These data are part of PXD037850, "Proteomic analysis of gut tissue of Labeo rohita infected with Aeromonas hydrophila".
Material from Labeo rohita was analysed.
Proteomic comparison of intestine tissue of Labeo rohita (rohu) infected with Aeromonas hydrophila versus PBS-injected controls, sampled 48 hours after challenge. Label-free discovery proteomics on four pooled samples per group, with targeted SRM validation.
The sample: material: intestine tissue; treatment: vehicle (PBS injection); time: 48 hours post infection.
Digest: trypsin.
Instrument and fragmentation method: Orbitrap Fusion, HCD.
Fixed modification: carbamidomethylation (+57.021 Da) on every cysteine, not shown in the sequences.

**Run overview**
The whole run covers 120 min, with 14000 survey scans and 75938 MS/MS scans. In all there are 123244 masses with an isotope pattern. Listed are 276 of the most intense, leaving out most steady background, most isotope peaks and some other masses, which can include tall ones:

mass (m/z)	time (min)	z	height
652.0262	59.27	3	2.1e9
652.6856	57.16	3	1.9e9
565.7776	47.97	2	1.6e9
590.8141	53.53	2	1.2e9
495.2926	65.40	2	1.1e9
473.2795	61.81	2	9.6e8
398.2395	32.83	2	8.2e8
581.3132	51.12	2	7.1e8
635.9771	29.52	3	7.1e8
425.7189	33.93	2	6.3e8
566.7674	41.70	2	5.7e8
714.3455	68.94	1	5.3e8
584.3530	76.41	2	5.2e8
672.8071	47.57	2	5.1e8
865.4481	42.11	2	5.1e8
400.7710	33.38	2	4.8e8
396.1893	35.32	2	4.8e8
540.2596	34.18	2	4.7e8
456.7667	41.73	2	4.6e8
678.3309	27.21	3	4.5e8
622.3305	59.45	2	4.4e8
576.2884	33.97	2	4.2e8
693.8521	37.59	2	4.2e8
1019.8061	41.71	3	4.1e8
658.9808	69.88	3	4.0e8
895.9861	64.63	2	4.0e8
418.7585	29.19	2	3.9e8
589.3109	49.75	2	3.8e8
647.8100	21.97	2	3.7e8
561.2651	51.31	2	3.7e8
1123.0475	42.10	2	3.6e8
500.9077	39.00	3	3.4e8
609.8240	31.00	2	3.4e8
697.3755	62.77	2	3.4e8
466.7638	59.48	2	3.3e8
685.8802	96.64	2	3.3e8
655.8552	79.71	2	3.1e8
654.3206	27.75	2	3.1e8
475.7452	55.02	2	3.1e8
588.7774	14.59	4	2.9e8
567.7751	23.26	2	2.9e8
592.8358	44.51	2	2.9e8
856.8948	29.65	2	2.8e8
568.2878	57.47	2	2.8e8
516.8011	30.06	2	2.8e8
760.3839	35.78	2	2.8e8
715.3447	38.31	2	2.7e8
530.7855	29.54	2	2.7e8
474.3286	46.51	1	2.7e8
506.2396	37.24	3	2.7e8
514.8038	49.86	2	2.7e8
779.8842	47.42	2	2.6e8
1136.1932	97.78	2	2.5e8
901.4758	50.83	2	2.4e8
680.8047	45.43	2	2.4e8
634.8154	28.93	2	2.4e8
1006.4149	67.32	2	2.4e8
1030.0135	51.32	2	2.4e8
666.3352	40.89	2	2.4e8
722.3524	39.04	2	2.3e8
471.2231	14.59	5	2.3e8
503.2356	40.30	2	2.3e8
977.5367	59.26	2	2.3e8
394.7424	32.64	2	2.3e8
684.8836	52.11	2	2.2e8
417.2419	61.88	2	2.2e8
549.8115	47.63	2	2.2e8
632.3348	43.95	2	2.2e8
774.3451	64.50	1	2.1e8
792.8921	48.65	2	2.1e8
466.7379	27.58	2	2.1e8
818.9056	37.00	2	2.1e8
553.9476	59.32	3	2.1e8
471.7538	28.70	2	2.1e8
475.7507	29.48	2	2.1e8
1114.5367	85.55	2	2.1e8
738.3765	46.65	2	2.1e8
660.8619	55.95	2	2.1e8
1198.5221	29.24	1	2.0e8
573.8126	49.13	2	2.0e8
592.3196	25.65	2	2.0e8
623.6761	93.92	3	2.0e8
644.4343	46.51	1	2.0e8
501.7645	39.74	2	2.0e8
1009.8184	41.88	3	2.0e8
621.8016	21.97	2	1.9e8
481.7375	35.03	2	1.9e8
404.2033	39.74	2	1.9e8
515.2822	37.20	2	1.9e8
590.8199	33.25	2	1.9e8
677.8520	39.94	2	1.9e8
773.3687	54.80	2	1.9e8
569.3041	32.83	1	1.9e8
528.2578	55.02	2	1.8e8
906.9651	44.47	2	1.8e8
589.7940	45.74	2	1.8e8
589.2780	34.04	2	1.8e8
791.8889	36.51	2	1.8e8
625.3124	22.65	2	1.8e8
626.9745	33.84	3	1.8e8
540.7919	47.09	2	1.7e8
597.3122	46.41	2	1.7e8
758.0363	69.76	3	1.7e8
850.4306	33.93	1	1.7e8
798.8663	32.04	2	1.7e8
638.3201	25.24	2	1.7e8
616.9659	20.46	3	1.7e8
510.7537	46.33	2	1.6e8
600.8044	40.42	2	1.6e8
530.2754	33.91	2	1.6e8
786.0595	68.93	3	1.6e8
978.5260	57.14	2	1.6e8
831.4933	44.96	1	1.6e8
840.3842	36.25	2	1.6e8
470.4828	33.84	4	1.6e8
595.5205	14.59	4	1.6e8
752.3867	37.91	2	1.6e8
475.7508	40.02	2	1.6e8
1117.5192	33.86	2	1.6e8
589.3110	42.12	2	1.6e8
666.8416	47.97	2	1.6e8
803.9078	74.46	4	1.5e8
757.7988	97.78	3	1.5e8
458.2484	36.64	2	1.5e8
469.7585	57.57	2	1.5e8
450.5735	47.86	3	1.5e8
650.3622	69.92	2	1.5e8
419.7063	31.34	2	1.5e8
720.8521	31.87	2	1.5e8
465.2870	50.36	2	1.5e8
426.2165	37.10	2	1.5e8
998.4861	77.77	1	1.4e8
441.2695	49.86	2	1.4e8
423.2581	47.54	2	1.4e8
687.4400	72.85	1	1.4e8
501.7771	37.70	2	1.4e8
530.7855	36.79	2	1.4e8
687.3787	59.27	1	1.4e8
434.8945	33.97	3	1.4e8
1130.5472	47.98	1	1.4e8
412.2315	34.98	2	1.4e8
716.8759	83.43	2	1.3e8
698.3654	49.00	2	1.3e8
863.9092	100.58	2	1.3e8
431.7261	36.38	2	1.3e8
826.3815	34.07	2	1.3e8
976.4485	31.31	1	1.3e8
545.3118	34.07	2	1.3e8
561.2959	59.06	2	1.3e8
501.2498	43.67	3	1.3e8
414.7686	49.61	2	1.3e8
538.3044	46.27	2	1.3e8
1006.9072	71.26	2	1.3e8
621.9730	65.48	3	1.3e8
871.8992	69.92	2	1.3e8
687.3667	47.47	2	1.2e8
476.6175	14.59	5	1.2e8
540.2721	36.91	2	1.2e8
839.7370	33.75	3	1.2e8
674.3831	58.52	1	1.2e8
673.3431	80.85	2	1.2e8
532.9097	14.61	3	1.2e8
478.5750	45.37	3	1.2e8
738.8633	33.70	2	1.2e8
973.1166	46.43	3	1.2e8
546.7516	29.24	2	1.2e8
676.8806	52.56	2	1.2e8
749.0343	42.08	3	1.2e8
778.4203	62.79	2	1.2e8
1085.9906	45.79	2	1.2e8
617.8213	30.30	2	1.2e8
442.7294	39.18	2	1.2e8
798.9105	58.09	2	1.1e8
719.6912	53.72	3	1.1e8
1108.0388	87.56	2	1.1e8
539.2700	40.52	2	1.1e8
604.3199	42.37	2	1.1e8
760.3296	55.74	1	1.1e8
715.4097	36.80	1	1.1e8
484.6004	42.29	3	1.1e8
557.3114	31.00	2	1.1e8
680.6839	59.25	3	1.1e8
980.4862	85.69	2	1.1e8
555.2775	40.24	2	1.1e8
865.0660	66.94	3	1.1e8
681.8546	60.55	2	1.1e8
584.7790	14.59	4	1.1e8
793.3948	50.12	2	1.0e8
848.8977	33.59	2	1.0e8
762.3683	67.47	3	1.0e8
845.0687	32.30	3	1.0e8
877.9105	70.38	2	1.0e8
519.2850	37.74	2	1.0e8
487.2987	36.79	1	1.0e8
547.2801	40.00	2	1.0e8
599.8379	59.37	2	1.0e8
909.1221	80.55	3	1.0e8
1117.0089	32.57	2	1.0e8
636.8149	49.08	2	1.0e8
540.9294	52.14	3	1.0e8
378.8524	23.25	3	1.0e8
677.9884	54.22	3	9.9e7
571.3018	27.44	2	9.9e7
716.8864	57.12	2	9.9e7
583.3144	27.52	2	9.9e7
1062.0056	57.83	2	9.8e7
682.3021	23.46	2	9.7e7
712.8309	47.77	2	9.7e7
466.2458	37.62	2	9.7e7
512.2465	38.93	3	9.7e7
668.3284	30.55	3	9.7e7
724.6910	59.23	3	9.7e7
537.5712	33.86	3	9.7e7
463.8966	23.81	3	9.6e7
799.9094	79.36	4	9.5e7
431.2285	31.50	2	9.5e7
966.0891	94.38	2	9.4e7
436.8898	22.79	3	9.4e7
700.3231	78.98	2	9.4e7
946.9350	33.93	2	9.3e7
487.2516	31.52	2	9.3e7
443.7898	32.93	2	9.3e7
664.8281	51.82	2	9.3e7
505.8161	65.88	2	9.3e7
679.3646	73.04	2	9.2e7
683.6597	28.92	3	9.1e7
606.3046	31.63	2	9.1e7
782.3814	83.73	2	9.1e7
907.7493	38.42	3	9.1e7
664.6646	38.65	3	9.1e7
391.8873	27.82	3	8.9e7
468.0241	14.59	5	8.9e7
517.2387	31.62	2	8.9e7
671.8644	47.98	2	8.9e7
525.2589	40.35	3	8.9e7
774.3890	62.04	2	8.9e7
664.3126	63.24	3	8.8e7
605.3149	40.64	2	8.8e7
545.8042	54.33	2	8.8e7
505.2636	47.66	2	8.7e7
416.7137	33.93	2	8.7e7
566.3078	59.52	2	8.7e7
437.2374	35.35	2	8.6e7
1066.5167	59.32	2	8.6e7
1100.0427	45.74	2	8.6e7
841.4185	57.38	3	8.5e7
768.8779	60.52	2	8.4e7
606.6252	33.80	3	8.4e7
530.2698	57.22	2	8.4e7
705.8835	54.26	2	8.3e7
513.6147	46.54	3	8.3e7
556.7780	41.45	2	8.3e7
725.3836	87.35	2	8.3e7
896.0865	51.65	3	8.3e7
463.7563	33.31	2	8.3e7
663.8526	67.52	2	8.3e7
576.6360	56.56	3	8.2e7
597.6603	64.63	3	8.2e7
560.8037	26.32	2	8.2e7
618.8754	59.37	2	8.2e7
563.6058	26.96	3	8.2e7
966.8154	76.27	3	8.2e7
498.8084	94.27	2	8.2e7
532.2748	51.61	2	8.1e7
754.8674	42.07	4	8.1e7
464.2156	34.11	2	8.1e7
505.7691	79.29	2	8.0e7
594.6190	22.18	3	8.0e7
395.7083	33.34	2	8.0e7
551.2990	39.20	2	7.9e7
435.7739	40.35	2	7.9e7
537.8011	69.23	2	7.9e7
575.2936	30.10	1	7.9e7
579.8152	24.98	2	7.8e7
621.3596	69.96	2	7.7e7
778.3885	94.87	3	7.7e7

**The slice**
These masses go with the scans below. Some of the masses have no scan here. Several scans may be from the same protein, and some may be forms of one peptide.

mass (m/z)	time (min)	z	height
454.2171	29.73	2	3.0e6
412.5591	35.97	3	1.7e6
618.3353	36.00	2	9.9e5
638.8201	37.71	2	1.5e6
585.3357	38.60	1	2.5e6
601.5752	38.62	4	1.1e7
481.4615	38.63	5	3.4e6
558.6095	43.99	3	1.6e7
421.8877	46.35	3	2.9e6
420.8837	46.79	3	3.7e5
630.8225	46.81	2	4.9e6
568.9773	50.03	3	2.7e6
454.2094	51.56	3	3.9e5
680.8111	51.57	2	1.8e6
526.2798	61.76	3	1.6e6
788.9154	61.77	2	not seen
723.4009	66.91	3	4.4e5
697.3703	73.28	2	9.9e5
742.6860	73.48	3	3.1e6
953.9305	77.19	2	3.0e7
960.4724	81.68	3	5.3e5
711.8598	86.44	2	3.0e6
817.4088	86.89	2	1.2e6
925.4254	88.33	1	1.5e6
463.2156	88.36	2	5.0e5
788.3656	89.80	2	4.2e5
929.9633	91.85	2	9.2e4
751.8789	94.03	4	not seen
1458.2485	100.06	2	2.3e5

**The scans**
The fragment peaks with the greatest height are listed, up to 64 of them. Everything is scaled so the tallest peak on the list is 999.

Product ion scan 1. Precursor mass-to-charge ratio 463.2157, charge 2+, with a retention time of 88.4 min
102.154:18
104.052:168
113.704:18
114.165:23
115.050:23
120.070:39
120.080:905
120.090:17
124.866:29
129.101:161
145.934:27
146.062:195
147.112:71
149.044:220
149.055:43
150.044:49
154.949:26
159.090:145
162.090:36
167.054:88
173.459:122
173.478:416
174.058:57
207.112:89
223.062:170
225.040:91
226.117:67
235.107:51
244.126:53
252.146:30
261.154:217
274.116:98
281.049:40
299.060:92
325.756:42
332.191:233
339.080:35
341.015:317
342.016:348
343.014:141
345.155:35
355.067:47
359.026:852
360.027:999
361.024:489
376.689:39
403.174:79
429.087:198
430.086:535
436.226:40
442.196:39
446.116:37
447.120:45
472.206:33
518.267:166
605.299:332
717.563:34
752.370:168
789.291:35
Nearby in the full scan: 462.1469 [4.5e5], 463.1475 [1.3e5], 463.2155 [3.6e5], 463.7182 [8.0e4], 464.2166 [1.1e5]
Best match: (+42.01)-MFSWANK (confidence 0.99)
Peak labels: y1+ at 147.112, y2+ at 261.154, y3+ at 332.191, y4+ at 518.267, y5+ at 605.299, y6+ at 752.370, y6++ at 376.689, b1+ at 174.058, y1-H2O+ at 129.101, y2-NH3+ at 244.126, a1+ at 146.062, SWA internal at 345.155, immonium M at 104.052, immonium F at 120.080, immonium W at 159.090

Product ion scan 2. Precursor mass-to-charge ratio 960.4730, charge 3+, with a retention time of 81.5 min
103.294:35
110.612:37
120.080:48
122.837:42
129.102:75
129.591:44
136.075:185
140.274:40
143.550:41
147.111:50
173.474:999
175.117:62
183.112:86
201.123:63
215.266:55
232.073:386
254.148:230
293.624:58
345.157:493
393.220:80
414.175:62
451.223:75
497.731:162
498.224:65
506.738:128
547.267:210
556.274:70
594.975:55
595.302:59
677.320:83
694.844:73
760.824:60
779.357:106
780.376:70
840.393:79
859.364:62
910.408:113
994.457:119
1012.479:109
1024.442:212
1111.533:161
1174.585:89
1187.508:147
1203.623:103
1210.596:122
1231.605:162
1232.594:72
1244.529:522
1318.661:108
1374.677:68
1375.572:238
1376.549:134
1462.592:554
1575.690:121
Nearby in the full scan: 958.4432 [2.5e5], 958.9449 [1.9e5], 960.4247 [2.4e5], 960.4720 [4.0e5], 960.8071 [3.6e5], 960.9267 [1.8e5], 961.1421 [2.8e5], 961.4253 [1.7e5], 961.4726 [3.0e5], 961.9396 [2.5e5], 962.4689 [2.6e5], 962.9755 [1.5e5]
Best match: HAEIPEYATVVYSTSGGDENTVLDLAK (confidence 0.90)
Peak labels: y1+ at 147.111, y11+ at 1174.585, y12+ at 1231.605, y13+ at 1318.661, b4+ at 451.223, b6+ at 677.320, b7+ at 840.393, b9+ at 1012.479, b9++ at 506.738, b10+ at 1111.533, b10++ at 556.274, b11+ at 1210.596, y1-H2O+ at 129.102, y2-NH3+ at 201.123, b9-H2O+ at 994.457, b9-H2O++ at 497.731, b10-H2O++ at 547.267, immonium Y at 136.075
Probable co-eluting peptide: ACLISMGYNMGEAEFAR (2+), giving y1+ at 175.117, b2+ at 232.073, b3+ at 345.157, y3+ at 393.220, y7+ at 779.357, y8+ at 910.408, y9+ at 1024.442, y10+ at 1187.508, y11+ at 1244.529, y12+ at 1375.572, y13+ at 1462.592, y14+ at 1575.690

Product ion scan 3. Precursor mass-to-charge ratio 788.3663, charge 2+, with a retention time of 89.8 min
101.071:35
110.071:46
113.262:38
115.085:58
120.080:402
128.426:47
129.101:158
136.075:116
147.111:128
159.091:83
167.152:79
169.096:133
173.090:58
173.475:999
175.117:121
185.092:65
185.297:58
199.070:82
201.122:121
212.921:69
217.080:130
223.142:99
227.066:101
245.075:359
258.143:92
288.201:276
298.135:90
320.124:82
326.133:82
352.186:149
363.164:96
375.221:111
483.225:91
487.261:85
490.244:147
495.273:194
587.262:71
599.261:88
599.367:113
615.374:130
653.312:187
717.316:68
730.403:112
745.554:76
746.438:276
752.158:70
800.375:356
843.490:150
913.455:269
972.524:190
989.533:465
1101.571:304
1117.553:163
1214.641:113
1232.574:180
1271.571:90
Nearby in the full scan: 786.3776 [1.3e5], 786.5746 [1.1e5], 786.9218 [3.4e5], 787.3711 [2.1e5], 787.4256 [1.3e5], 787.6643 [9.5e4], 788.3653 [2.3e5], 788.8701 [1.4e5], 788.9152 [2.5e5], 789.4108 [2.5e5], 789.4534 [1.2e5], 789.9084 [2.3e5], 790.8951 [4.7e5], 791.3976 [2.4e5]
Best match: EDVDGFLFYDVEK (confidence 0.99)
Peak labels: y1+ at 147.111, y3+ at 375.221, y4+ at 490.244, y5+ at 653.312, y6+ at 800.375, y7+ at 913.455, y9+ at 1117.553, y10+ at 1232.574, b2+ at 245.075, y1-H2O+ at 129.101, y2-H2O+ at 258.143, b2-H2O+ at 227.066, b3-H2O+ at 326.133, a2+ at 217.080, DGF internal at 320.124, immonium F at 120.080, immonium Y at 136.075

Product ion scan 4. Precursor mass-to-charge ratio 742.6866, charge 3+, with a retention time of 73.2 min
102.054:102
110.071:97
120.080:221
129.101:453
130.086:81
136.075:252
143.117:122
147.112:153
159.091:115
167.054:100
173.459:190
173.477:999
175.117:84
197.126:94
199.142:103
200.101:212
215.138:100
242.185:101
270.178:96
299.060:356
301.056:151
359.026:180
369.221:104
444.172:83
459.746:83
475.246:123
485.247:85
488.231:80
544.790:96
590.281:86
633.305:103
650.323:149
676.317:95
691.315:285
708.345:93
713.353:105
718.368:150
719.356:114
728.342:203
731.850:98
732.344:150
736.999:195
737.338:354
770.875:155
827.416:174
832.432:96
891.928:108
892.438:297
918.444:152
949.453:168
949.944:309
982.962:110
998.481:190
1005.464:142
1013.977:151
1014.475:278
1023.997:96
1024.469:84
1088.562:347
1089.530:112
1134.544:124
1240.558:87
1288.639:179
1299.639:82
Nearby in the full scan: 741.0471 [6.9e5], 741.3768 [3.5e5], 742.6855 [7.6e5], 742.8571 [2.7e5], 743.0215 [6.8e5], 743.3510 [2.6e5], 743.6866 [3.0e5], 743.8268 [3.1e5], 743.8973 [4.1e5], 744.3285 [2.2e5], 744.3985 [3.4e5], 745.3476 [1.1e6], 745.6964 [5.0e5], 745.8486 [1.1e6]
Best match: unassigned

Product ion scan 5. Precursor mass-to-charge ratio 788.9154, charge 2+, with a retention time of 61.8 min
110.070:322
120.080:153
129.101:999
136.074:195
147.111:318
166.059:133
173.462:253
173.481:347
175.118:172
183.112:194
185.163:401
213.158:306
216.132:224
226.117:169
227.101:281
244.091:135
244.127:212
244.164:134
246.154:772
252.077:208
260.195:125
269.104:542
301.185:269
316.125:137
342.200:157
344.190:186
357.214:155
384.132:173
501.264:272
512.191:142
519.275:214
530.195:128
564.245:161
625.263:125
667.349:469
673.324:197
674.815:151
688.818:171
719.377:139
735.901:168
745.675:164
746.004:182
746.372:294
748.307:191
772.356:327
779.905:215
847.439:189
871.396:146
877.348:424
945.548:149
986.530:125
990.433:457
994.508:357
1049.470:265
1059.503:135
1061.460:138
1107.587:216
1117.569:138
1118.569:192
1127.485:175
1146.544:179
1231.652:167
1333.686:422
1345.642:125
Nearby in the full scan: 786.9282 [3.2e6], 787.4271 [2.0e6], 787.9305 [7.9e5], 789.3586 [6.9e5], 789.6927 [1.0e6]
Best match: KDPELFQTVSDGLK (confidence 0.99)
Peak labels: y1+ at 147.111, y2+ at 260.195, y5+ at 519.275, y7+ at 719.377, y8+ at 847.439, y9+ at 994.508, y10+ at 1107.587, y12+ at 1333.686, y12++ at 667.349, b2+ at 244.127, y1-H2O+ at 129.101, y5-H2O+ at 501.264, b2-H2O+ at 226.117, b2-NH3+ at 227.101, a2+ at 216.132, prec-H2O++ at 779.905, immonium F at 120.080

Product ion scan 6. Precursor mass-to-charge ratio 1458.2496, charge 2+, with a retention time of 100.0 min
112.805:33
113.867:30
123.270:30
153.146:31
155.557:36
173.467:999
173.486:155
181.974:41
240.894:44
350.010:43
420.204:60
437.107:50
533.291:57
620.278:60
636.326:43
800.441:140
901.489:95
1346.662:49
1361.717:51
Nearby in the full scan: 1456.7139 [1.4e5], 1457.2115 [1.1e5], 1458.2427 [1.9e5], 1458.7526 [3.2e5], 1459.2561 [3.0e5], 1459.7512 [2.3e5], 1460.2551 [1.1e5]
Best match: FICAQMPNPVLDSISIIDTPGILSGEK (confidence 0.60)
Peak labels: y4+ at 420.204, y5+ at 533.291, y8+ at 800.441, y9+ at 901.489, b5+ at 620.278, PNPVLD internal at 636.326

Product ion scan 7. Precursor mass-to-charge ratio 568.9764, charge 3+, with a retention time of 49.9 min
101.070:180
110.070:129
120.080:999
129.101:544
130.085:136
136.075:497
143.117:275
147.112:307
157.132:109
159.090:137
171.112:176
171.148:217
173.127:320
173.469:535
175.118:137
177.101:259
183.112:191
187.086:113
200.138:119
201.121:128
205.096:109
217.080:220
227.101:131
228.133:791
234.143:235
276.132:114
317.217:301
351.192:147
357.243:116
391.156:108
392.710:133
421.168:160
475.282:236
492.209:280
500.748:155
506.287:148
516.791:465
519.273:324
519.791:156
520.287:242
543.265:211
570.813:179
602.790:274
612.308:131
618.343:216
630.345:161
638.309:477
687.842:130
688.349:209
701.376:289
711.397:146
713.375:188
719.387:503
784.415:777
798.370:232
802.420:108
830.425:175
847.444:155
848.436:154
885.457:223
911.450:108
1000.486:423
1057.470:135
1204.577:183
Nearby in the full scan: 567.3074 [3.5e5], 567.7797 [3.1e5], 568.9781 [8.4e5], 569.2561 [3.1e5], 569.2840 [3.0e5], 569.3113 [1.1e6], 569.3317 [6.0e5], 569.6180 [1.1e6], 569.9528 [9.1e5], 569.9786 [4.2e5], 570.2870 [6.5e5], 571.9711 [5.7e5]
Compared with scan 5, this peptide measures about 128.09 Da heavier. The peaks in common include that scan's y1+, y5+, y7+ and y8+.
Best match: KKDPELFQTVSDGLK (confidence 0.99)
Peak labels: y1+ at 147.112, y3+ at 317.217, y5+ at 519.273, y6+ at 618.343, y7+ at 719.387, y8+ at 847.444, b2++ at 129.101, b6+ at 711.397, y1-NH3+ at 130.085, y7-H2O+ at 701.376, y7-H2O++ at 351.192, y8-NH3+ at 830.425, immonium Q at 101.070, immonium F at 120.080

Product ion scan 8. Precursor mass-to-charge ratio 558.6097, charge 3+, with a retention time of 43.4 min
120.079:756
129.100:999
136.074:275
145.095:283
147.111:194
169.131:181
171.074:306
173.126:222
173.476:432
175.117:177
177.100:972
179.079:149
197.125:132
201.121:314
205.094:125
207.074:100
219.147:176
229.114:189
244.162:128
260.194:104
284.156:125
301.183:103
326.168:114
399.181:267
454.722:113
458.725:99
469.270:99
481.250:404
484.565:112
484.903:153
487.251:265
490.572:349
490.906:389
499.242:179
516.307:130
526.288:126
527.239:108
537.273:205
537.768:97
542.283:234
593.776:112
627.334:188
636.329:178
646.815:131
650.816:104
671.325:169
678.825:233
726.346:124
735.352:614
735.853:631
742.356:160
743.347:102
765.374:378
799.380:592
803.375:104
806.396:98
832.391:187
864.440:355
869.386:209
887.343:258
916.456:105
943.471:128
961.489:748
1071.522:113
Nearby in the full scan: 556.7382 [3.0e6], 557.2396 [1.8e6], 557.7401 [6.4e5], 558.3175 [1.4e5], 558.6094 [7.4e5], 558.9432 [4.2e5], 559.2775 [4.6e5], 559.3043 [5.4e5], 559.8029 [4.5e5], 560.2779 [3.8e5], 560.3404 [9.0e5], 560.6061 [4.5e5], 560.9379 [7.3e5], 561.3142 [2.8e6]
Best match: not identified

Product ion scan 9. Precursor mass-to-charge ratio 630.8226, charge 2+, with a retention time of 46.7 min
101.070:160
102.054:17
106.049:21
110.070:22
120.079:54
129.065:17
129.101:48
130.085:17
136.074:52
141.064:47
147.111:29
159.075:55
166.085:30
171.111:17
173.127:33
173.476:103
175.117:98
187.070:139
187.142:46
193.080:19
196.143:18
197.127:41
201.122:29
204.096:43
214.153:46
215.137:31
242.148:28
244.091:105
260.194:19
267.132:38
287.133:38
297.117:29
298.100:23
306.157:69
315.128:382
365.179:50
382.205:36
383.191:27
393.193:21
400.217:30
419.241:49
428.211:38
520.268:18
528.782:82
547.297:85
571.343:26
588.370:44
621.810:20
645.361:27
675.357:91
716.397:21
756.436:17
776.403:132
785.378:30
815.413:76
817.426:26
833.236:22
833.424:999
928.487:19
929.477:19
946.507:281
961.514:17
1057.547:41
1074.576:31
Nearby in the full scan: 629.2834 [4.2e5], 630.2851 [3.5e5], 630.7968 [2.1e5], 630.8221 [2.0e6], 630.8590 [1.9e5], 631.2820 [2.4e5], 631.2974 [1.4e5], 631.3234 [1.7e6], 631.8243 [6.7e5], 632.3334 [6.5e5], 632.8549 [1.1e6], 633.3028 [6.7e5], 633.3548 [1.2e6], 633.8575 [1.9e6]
Best match: ADQIGTQQLMR (confidence 0.99)
Peak labels: y1+ at 175.117, y2+ at 306.157, y3+ at 419.241, y4+ at 547.297, y5+ at 675.357, y6+ at 776.403, y7+ at 833.424, y8+ at 946.507, b2+ at 187.070, b3+ at 315.128, b4+ at 428.211, y7-H2O+ at 815.413, y8-NH3+ at 929.477, y9-NH3+ at 1057.547, y9-H2O++ at 528.782, b3-H2O+ at 297.117, b3-NH3+ at 298.100, a2+ at 159.075, a3+ at 287.133, a4+ at 400.217, prec-H2O++ at 621.810, IG internal at 171.111, QI-CO internal at 214.153, QI internal at 242.148, DQ internal at 244.091, immonium Q at 101.070

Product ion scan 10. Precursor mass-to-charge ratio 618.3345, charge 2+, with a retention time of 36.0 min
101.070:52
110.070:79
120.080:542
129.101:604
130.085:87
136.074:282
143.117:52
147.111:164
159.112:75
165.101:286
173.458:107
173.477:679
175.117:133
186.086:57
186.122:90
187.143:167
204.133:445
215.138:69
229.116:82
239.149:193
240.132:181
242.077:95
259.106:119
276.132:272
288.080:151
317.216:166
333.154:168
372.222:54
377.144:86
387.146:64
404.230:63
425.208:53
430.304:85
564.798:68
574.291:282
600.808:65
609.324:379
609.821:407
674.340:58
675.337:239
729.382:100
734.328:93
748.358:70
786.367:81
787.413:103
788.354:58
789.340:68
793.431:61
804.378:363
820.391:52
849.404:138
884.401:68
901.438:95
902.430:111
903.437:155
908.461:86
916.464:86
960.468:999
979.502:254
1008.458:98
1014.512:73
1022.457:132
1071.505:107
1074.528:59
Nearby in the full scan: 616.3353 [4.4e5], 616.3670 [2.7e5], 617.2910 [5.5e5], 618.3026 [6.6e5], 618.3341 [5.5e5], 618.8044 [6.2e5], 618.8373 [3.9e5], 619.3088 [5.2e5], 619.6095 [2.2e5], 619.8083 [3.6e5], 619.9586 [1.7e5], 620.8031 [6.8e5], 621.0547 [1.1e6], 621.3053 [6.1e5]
Best match: QKADEAYLIGK (confidence 0.99)
Peak labels: y1+ at 147.111, y2+ at 204.133, y3+ at 317.216, y4+ at 430.304, y7+ at 793.431, y8+ at 908.461, y9+ at 979.502, y1-H2O+ at 129.101, y1-NH3+ at 130.085, y2-H2O+ at 186.122, b2-H2O+ at 239.149, b2-NH3+ at 240.132, b4-H2O+ at 425.208, b7-H2O+ at 788.354, b7-NH3+ at 789.340, b8-H2O+ at 901.438, b9-H2O+ at 1014.512, a1+ at 101.070, prec-H2O++ at 609.324, prec-NH3++ at 609.821, ADEA internal at 387.146, immonium Y at 136.074

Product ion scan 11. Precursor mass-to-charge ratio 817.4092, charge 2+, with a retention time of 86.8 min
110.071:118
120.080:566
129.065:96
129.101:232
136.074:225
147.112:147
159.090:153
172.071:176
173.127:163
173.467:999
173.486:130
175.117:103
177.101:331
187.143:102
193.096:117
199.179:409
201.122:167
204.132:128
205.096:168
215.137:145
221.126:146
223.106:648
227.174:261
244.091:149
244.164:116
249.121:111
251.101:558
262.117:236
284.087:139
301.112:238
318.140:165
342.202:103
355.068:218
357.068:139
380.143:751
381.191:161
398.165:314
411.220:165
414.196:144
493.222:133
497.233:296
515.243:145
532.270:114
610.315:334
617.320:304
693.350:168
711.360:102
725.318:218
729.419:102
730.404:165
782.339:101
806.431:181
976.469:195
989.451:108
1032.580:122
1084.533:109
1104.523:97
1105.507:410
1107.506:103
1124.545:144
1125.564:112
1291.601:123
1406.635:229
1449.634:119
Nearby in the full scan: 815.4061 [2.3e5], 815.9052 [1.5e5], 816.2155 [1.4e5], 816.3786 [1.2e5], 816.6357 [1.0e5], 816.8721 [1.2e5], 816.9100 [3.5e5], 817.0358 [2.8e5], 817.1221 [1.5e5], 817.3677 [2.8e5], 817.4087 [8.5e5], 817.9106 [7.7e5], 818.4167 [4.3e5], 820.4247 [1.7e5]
Best match: LLDSVEDMLGNDIAK as its M+1 isotope (confidence 0.90)
Peak labels: y1+ at 147.112, y6+ at 617.320, y7+ at 730.404, y9+ at 976.469, y10+ at 1105.507, y12+ at 1291.601, y13+ at 1406.635, b2+ at 227.174, b3+ at 342.202, y1-H2O+ at 129.101, y2-NH3+ at 201.122, b4-H2O+ at 411.220, a2+ at 199.179

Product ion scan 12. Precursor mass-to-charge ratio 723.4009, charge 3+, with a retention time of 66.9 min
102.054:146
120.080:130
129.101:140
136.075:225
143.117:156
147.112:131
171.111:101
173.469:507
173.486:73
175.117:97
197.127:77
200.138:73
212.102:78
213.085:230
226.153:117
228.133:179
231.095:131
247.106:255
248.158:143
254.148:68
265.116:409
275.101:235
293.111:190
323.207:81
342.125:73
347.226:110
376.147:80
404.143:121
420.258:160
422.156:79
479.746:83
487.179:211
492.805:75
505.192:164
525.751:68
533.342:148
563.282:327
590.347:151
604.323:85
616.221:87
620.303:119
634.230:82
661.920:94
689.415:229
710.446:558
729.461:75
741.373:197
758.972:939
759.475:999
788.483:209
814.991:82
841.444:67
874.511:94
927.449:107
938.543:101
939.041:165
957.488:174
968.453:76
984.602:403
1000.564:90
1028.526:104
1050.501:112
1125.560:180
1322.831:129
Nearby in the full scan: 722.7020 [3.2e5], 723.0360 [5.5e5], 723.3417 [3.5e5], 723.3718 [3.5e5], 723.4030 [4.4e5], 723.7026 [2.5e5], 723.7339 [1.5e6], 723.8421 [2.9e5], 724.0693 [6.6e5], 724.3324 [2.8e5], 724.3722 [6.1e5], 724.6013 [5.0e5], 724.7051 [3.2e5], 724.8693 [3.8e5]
Best match: EYETEPPPKLPVVVSGVVTK (confidence 0.99)
Peak labels: y1+ at 147.112, y2+ at 248.158, y3+ at 347.226, y6+ at 590.347, y7+ at 689.415, y8+ at 788.483, y10+ at 984.602, y10++ at 492.805, y13+ at 1322.831, y13++ at 661.920, y14++ at 710.446, y15++ at 758.972, y18++ at 938.543, b2+ at 293.111, b3+ at 422.156, y1-H2O+ at 129.101, b2-H2O+ at 275.101, b3-H2O+ at 404.143, b4-H2O+ at 505.192, b5-H2O+ at 634.230, a1+ at 102.054, a2+ at 265.116, PV internal at 197.127, ET-H2O internal at 213.085, PK internal at 226.153, ET internal at 231.095, PPK internal at 323.207, PPPK internal at 420.258, PPPKL internal at 533.342, immonium Y at 136.075, y15++ M+1 at 759.475, y18++ M+1 at 939.041

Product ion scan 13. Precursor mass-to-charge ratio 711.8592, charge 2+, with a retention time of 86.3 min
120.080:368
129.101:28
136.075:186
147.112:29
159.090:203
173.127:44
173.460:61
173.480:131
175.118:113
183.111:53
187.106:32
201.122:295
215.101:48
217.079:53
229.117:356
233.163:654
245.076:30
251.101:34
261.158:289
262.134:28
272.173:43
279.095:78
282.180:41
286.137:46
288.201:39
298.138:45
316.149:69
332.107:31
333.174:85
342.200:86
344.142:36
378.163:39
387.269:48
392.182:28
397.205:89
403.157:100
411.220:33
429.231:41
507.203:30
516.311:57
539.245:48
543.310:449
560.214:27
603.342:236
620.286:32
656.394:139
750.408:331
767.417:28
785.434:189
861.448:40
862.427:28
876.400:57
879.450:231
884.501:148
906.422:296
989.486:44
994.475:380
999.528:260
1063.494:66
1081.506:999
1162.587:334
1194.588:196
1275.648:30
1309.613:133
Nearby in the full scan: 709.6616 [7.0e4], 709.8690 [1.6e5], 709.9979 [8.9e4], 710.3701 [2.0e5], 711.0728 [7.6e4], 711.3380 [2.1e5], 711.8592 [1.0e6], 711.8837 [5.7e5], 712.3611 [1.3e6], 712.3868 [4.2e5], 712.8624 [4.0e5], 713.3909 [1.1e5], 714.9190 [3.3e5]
Best match: LDISDEFSEVIR (confidence 0.99)
Peak labels: y1+ at 175.118, y2+ at 288.201, y3+ at 387.269, y4+ at 516.311, y5+ at 603.342, y6+ at 750.408, y7+ at 879.450, y8+ at 994.475, y9+ at 1081.506, y10+ at 1194.588, y11+ at 1309.613, b2+ at 229.117, b3+ at 342.200, b4+ at 429.231, y7-H2O+ at 861.448, y7-NH3+ at 862.427, y9-H2O+ at 1063.494, b4-H2O+ at 411.220, a2+ at 201.122, SE internal at 217.079, DE internal at 245.076, DIS-H2O internal at 298.138, DIS internal at 316.149, SDE internal at 332.107, immonium F at 120.080
Probable co-eluting peptide: FLYDVELPIADK (2+), giving y1+ at 147.112, b2+ at 261.158, y3+ at 333.174, b4+ at 539.245, y5+ at 543.310, y6+ at 656.394, y7+ at 785.434, y8+ at 884.501, y9+ at 999.528, y10+ at 1162.587

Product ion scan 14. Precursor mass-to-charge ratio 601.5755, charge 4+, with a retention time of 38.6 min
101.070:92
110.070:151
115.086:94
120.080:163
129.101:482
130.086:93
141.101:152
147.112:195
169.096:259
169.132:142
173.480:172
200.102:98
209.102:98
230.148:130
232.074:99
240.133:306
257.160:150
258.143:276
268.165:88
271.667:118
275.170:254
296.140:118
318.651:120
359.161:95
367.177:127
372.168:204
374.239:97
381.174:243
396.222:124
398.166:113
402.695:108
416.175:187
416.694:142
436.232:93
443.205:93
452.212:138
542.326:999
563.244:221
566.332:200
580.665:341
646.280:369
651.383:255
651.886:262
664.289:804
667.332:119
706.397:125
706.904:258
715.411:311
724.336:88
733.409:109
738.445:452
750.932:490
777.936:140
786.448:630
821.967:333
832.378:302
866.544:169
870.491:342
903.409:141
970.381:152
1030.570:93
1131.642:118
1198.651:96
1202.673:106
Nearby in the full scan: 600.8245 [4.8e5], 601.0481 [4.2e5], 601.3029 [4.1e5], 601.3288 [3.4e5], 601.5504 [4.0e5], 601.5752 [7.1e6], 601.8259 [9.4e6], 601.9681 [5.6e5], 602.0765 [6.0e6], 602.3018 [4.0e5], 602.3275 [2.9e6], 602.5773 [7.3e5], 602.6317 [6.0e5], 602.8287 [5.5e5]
Best match: GDKDFTPAAAQVAHQKPVPAVQK (confidence 0.99)
Peak labels: y1+ at 147.112, y2+ at 275.170, y3+ at 374.239, y5+ at 542.326, y5++ at 271.667, y7+ at 738.445, y8+ at 866.544, y10++ at 566.332, y12++ at 651.383, y13++ at 715.411, y14++ at 750.932, y15++ at 786.448, y16++ at 821.967, y17++ at 870.491, y17+++ at 580.665, b4+ at 416.175, b5+ at 563.244, b6+ at 664.289, b7++ at 381.174, b8+ at 832.378, b8++ at 416.694, b9+ at 903.409, b9++ at 452.212, y1-H2O+ at 129.101, y1-NH3+ at 130.086, y2-H2O+ at 257.160, y2-NH3+ at 258.143, y13-NH3++ at 706.904, y15-NH3++ at 777.936, b4-H2O+ at 398.166, b6-H2O+ at 646.280, b7-H2O++ at 372.168, b9-H2O++ at 443.205, PA-CO internal at 141.101, PA internal at 169.096, AQ internal at 200.102, AH internal at 209.102, PAA internal at 240.133, VPA internal at 268.165, PAVQ internal at 396.222, immonium Q at 101.070, immonium H at 110.070, immonium F at 120.080, y12++ M+1 at 651.886

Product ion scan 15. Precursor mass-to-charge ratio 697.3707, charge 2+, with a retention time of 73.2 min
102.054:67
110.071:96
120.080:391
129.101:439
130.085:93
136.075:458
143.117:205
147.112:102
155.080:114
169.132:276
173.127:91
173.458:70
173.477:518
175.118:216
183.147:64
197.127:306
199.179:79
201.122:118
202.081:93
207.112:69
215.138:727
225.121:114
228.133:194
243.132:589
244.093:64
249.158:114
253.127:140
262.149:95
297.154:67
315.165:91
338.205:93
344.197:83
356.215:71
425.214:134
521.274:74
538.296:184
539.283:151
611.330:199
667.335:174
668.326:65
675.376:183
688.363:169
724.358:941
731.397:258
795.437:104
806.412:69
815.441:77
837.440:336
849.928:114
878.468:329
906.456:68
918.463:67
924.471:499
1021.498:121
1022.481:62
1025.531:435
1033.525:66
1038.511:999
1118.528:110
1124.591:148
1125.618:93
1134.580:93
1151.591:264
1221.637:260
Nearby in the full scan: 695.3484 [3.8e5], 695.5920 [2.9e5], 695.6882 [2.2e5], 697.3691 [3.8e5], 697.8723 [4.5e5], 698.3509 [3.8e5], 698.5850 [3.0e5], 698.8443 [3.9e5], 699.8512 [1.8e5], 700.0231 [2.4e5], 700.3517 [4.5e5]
Best match: ELINSLGEIYSR (confidence 0.99)
Peak labels: y1+ at 175.118, y2+ at 262.149, y3+ at 425.214, y4+ at 538.296, y5+ at 667.335, y6+ at 724.358, y7+ at 837.440, y8+ at 924.471, y9+ at 1038.511, y10+ at 1151.591, b2+ at 243.132, b3+ at 356.215, y8-H2O+ at 906.456, y10-NH3+ at 1134.580, b2-H2O+ at 225.121, b3-H2O+ at 338.205, b5-H2O+ at 539.283, a1+ at 102.054, a2+ at 215.138, prec-H2O++ at 688.363, SL-CO internal at 173.127, SL internal at 201.122, NS internal at 202.081, IN internal at 228.133, INS-H2O internal at 297.154, INS internal at 315.165, immonium Y at 136.075

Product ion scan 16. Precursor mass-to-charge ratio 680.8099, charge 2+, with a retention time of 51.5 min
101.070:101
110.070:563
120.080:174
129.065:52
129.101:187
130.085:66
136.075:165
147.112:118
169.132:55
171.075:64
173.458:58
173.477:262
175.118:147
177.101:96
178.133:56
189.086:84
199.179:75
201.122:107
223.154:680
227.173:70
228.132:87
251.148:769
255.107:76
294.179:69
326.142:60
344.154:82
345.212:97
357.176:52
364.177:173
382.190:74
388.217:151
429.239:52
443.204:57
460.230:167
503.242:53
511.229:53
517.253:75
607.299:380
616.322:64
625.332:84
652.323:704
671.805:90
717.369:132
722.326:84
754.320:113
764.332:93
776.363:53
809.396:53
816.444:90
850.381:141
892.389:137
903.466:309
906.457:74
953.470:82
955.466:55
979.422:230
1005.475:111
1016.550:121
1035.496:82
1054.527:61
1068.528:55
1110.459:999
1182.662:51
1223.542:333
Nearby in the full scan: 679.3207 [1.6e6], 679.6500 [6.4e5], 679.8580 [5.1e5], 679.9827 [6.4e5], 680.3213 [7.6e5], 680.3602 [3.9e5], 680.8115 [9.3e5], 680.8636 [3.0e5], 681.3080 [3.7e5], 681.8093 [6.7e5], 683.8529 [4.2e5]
Best match: HLMEQDFPGMR (confidence 0.99)
Peak labels: y1+ at 175.118, y4+ at 460.230, y5+ at 607.299, y6+ at 722.326, y7+ at 850.381, y8+ at 979.422, y9+ at 1110.459, y10+ at 1223.542, b2+ at 251.148, b3+ at 382.190, b4+ at 511.229, b6+ at 754.320, y4-NH3+ at 443.204, b3-H2O+ at 364.177, a2+ at 223.154, prec-H2O++ at 671.805, immonium Q at 101.070, immonium H at 110.070, immonium F at 120.080

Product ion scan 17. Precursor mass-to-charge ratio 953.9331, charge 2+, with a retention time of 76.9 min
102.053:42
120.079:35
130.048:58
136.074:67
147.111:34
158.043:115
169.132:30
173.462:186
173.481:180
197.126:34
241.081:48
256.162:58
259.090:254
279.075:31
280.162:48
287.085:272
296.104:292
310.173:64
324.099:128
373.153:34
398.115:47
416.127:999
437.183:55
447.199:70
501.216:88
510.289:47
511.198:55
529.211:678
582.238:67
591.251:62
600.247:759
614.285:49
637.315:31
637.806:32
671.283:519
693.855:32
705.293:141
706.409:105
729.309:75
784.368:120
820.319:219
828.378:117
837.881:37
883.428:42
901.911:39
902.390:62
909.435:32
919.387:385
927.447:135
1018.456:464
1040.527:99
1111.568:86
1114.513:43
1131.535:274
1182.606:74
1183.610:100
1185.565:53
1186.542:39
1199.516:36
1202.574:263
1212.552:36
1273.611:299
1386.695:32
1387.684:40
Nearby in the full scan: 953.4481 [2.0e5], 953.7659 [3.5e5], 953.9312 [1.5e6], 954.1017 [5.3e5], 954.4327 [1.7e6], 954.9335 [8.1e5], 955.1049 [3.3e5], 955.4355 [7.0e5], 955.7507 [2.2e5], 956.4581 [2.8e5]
Best match: unknown

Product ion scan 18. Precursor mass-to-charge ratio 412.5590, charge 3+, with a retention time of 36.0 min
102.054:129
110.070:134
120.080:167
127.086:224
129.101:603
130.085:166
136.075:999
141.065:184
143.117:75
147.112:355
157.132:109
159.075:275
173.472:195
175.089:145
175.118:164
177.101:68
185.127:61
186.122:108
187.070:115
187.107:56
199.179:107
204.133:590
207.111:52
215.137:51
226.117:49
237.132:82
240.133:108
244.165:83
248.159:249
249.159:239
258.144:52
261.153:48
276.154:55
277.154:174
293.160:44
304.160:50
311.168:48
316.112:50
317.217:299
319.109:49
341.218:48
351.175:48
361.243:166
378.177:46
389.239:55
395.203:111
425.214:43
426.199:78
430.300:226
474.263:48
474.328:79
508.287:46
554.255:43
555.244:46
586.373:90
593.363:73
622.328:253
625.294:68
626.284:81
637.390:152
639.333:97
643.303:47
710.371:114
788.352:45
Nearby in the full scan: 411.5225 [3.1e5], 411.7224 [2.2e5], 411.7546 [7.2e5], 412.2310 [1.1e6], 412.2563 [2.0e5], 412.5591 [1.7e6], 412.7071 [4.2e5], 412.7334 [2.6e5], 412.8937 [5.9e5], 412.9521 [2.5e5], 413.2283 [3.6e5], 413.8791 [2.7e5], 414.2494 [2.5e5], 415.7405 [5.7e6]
The same neutral mass as scan 10, at another charge and at about the same time. The peaks in common include scan 10's y1+, y2+, y3+ and y4+.
Best match: QKADEAYLIGK (confidence 0.99)
Peak labels: y1+ at 147.112, y2+ at 204.133, y3+ at 317.217, y4+ at 430.300, y5+ at 593.363, b6+ at 643.303, y1-H2O+ at 129.101, y1-NH3+ at 130.085, y2-H2O+ at 186.122, y2-NH3+ at 187.107, b2-NH3+ at 240.133, b2-H2O++ at 120.080, b3-NH3+ at 311.168, b4-H2O+ at 425.214, b4-NH3+ at 426.199, b5-H2O+ at 554.255, b5-NH3+ at 555.244, b6-H2O+ at 625.294, b7-H2O+ at 788.352, ADE internal at 316.112, immonium E at 102.054, immonium Y at 136.075

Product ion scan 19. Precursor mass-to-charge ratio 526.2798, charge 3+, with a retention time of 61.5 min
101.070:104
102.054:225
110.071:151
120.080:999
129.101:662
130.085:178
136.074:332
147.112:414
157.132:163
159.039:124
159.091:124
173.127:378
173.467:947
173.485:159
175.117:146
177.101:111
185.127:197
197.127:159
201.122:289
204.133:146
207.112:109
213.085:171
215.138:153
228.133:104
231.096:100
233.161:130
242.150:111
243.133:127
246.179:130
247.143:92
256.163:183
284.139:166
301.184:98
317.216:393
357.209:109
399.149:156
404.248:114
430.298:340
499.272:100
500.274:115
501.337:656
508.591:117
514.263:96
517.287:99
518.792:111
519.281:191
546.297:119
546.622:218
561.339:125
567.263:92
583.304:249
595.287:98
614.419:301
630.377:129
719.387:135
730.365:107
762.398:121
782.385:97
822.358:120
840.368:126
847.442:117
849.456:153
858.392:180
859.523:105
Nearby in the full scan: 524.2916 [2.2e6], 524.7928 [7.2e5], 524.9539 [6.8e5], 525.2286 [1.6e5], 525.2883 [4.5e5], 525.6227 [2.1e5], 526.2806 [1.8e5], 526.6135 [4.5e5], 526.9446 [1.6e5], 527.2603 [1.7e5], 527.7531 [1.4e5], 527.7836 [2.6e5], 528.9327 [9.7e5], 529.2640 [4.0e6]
The same neutral mass as scan 5, at another charge and at about the same time. Shared peaks include scan 5's y1+, y7+ and y8+.
Best match: KDPELFQTVSDGLK (confidence 0.90)
Peak labels: y1+ at 147.112, y3+ at 317.216, y7+ at 719.387, y8+ at 847.442, b5+ at 583.304, b6+ at 730.365, y1-H2O+ at 129.101, y1-NH3+ at 130.085, immonium Q at 101.070, immonium E at 102.054, immonium F at 120.080

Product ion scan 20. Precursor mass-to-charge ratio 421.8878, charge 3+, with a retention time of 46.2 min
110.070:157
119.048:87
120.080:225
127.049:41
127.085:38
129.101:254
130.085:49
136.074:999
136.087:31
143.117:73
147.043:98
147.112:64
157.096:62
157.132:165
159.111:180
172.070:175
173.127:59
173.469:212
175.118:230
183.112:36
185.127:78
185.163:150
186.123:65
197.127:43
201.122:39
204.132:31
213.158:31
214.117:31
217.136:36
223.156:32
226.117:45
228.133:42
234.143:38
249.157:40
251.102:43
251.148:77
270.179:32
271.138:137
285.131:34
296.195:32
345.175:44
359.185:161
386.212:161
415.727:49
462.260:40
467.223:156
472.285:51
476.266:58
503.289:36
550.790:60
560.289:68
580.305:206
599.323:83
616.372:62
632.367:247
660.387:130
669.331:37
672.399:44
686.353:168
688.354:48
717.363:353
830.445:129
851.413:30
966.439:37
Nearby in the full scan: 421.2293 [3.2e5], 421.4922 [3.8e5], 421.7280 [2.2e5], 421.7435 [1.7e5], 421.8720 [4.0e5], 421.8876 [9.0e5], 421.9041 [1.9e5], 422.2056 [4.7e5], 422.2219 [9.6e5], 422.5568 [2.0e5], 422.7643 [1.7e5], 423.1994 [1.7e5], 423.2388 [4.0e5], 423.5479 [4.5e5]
Best match: YGNVIHLYER (confidence 0.99)
Peak labels: y1+ at 175.118, y3+ at 467.223, y4+ at 580.305, y5+ at 717.363, y5++ at 359.185, y6+ at 830.445, y6++ at 415.727, y9++ at 550.790, GNV internal at 271.138, immonium H at 110.070, immonium Y at 136.074

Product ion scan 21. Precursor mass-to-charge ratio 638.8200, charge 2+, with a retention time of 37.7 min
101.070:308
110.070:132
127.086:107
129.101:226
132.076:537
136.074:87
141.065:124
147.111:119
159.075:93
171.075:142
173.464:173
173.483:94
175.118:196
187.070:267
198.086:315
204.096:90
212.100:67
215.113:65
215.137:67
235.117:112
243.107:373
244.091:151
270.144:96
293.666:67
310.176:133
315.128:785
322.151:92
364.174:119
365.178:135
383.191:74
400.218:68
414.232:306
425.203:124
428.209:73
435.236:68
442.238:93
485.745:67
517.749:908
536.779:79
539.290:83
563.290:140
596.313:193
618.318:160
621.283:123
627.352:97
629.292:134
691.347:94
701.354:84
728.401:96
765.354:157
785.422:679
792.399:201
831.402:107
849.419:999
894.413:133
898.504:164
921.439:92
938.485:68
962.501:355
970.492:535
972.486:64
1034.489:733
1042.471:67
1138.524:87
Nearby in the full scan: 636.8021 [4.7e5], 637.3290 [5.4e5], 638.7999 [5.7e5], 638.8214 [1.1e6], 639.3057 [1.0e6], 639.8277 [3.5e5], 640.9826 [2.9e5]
Relative to scan 9, this peptide measures about 15.99 Da heavier. The peaks in common include scan 9's b2+, b3+, b4+ and y1+. Shifted by that mass: that scan's y2+ to 322.151, y3+ to 435.236, y4+ to 563.290, y5+ to 691.347, y6+ to 792.399.
Best match: ADQIGTQQLM(+15.99)R (confidence 0.99)
Peak labels: y1+ at 175.118, y2+ at 322.151, y3+ at 435.236, y4+ at 563.290, y5+ at 691.347, y6+ at 792.399, y7+ at 849.419, y8+ at 962.501, b2+ at 187.070, b3+ at 315.128, b4+ at 428.209, y5-CH4SO+ at 627.352, y6-CH4SO+ at 728.401, y7-CH4SO+ at 785.422, y7-H2O+ at 831.402, y8-CH4SO+ at 898.504, y9-H2O++ at 536.779, a2+ at 159.075, a4+ at 400.218, immonium Q at 101.070

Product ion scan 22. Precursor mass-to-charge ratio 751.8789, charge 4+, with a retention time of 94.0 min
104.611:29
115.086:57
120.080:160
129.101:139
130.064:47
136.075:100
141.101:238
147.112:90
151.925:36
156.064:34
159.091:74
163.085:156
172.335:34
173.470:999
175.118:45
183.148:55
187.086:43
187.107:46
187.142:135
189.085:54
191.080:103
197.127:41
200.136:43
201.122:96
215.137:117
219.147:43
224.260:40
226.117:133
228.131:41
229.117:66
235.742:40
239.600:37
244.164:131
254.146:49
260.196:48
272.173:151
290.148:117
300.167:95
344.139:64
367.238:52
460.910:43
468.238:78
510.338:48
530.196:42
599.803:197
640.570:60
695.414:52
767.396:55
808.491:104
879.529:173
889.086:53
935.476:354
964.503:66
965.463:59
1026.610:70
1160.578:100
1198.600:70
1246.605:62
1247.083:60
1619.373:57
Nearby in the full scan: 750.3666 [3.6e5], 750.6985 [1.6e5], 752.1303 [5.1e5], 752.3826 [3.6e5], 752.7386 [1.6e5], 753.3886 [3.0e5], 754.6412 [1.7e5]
Best match: IWTLADVDKDGYLDDEEFALANHLIK (confidence 0.90)
Peak labels: y1+ at 147.112, y2+ at 260.196, y3++ at 187.142, y4+ at 510.338, y6+ at 695.414, y7+ at 808.491, y8+ at 879.529, y9+ at 1026.610, b2+ at 300.167, y1-H2O+ at 129.101, a2+ at 272.173, immonium F at 120.080, immonium Y at 136.075, immonium W at 159.091

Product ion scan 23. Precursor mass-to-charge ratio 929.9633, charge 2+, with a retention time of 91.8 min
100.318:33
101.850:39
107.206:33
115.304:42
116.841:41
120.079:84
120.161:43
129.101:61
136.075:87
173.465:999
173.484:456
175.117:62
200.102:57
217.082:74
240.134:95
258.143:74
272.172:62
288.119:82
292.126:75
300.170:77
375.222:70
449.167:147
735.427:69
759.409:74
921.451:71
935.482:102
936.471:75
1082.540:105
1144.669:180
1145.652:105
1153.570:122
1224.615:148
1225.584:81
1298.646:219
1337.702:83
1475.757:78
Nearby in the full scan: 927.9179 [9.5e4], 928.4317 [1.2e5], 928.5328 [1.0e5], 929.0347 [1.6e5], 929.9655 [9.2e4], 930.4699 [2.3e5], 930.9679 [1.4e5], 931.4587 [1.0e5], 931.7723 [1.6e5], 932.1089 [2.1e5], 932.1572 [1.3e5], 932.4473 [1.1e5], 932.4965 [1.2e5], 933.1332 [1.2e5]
Best match: AYSEALAAFGDGALFVEK (confidence 0.90)
Peak labels: y3+ at 375.222, y9+ at 935.482, y10+ at 1082.540, y11+ at 1153.570, y12+ at 1224.615, y13+ at 1337.702, y1-H2O+ at 129.101, y2-H2O+ at 258.143, prec-NH3++ at 921.451, SEA internal at 288.119, immonium F at 120.079, immonium Y at 136.075

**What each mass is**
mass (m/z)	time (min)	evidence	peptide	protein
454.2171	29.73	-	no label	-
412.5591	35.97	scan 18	QKADEAYLIGK	Calmodulin (A0A498N206)
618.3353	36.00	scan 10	QKADEAYLIGK	Calmodulin (A0A498N206)
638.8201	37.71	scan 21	ADQIGTQQLM(+15.99)R	EH domain-containing protein 1 (A0A498LIP3)
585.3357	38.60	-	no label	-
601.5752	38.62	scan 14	GDKDFTPAAAQVAHQKPVPAVQK	Death-associated 1 (A0A498NSA5)
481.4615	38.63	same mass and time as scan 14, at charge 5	GDKDFTPAAAQVAHQKPVPAVQK	Death-associated 1 (A0A498NSA5)
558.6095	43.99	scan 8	no label	-
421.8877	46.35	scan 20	YGNVIHLYER	Calmodulin (A0A498N206)
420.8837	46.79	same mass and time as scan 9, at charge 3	ADQIGTQQLMR	EH domain-containing protein 1 (A0A498LIP3)
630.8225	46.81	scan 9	ADQIGTQQLMR	EH domain-containing protein 1 (A0A498LIP3)
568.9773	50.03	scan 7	KKDPELFQTVSDGLK	EH domain-containing protein 1 (A0A498LIP3)
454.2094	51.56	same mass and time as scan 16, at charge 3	HLMEQDFPGMR	EH domain-containing protein 1 (A0A498LIP3)
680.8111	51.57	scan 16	HLMEQDFPGMR	EH domain-containing protein 1 (A0A498LIP3)
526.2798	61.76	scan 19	KDPELFQTVSDGLK	EH domain-containing protein 1 (A0A498LIP3)
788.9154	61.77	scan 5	KDPELFQTVSDGLK	EH domain-containing protein 1 (A0A498LIP3)
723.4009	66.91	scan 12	EYETEPPPKLPVVVSGVVTK	Death-associated 1 (A0A498NSA5)
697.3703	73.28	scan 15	ELINSLGEIYSR	a variant or close relative of EH domain-containing protein 1 (A0A498LIP3)
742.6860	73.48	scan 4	no label	-
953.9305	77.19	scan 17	no label	-
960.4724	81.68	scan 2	HAEIPEYATVVYSTSGGDENTVLDLAK	Calmodulin (A0A498N206)
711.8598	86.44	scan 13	LDISDEFSEVIR	EH domain-containing protein 1 (A0A498LIP3)
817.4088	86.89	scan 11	LLDSVEDMLGNDIAK as its M+1 isotope	a variant or close relative of EH domain-containing protein 1 (A0A498LIP3)
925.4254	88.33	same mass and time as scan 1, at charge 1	(+42.01)-MFSWANK	EH domain-containing protein 1 (A0A498LIP3)
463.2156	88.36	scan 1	(+42.01)-MFSWANK	EH domain-containing protein 1 (A0A498LIP3)
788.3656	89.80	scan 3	EDVDGFLFYDVEK	Calmodulin (A0A498N206)
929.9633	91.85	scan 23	AYSEALAAFGDGALFVEK	Calmodulin (A0A498N206) (or a close relative)
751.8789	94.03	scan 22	IWTLADVDKDGYLDDEEFALANHLIK	a variant or close relative of EH domain-containing protein 1 (A0A498LIP3)
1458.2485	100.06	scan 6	FICAQMPNPVLDSISIIDTPGILSGEK (uncertain)	EH domain-containing protein 1 (A0A498LIP3), if the peptide is right

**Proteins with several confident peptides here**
- Scans 1, 5, 7, 9, 11, 13, 15, 16, 19, 21 and 22: 9 peptides of EH domain-containing protein 1 (ROHU_012167, A0A498LIP3) or of its close relatives. Scan 6 may belong here too.
- Scans 2, 3, 10, 18, 20 and 23: 5 peptides of Calmodulin (ROHU_020553, A0A498N206). These scans cover residues 231-243, 464-490, 727-737, 869-886 and 903-912 of its 1057 residues. 1 of the peptides could also come from a close relative.
- Scans 12 and 14: 2 peptides of Death-associated 1 (ROHU_014733, A0A498NSA5). These scans cover residues 47-89 of its 105 residues.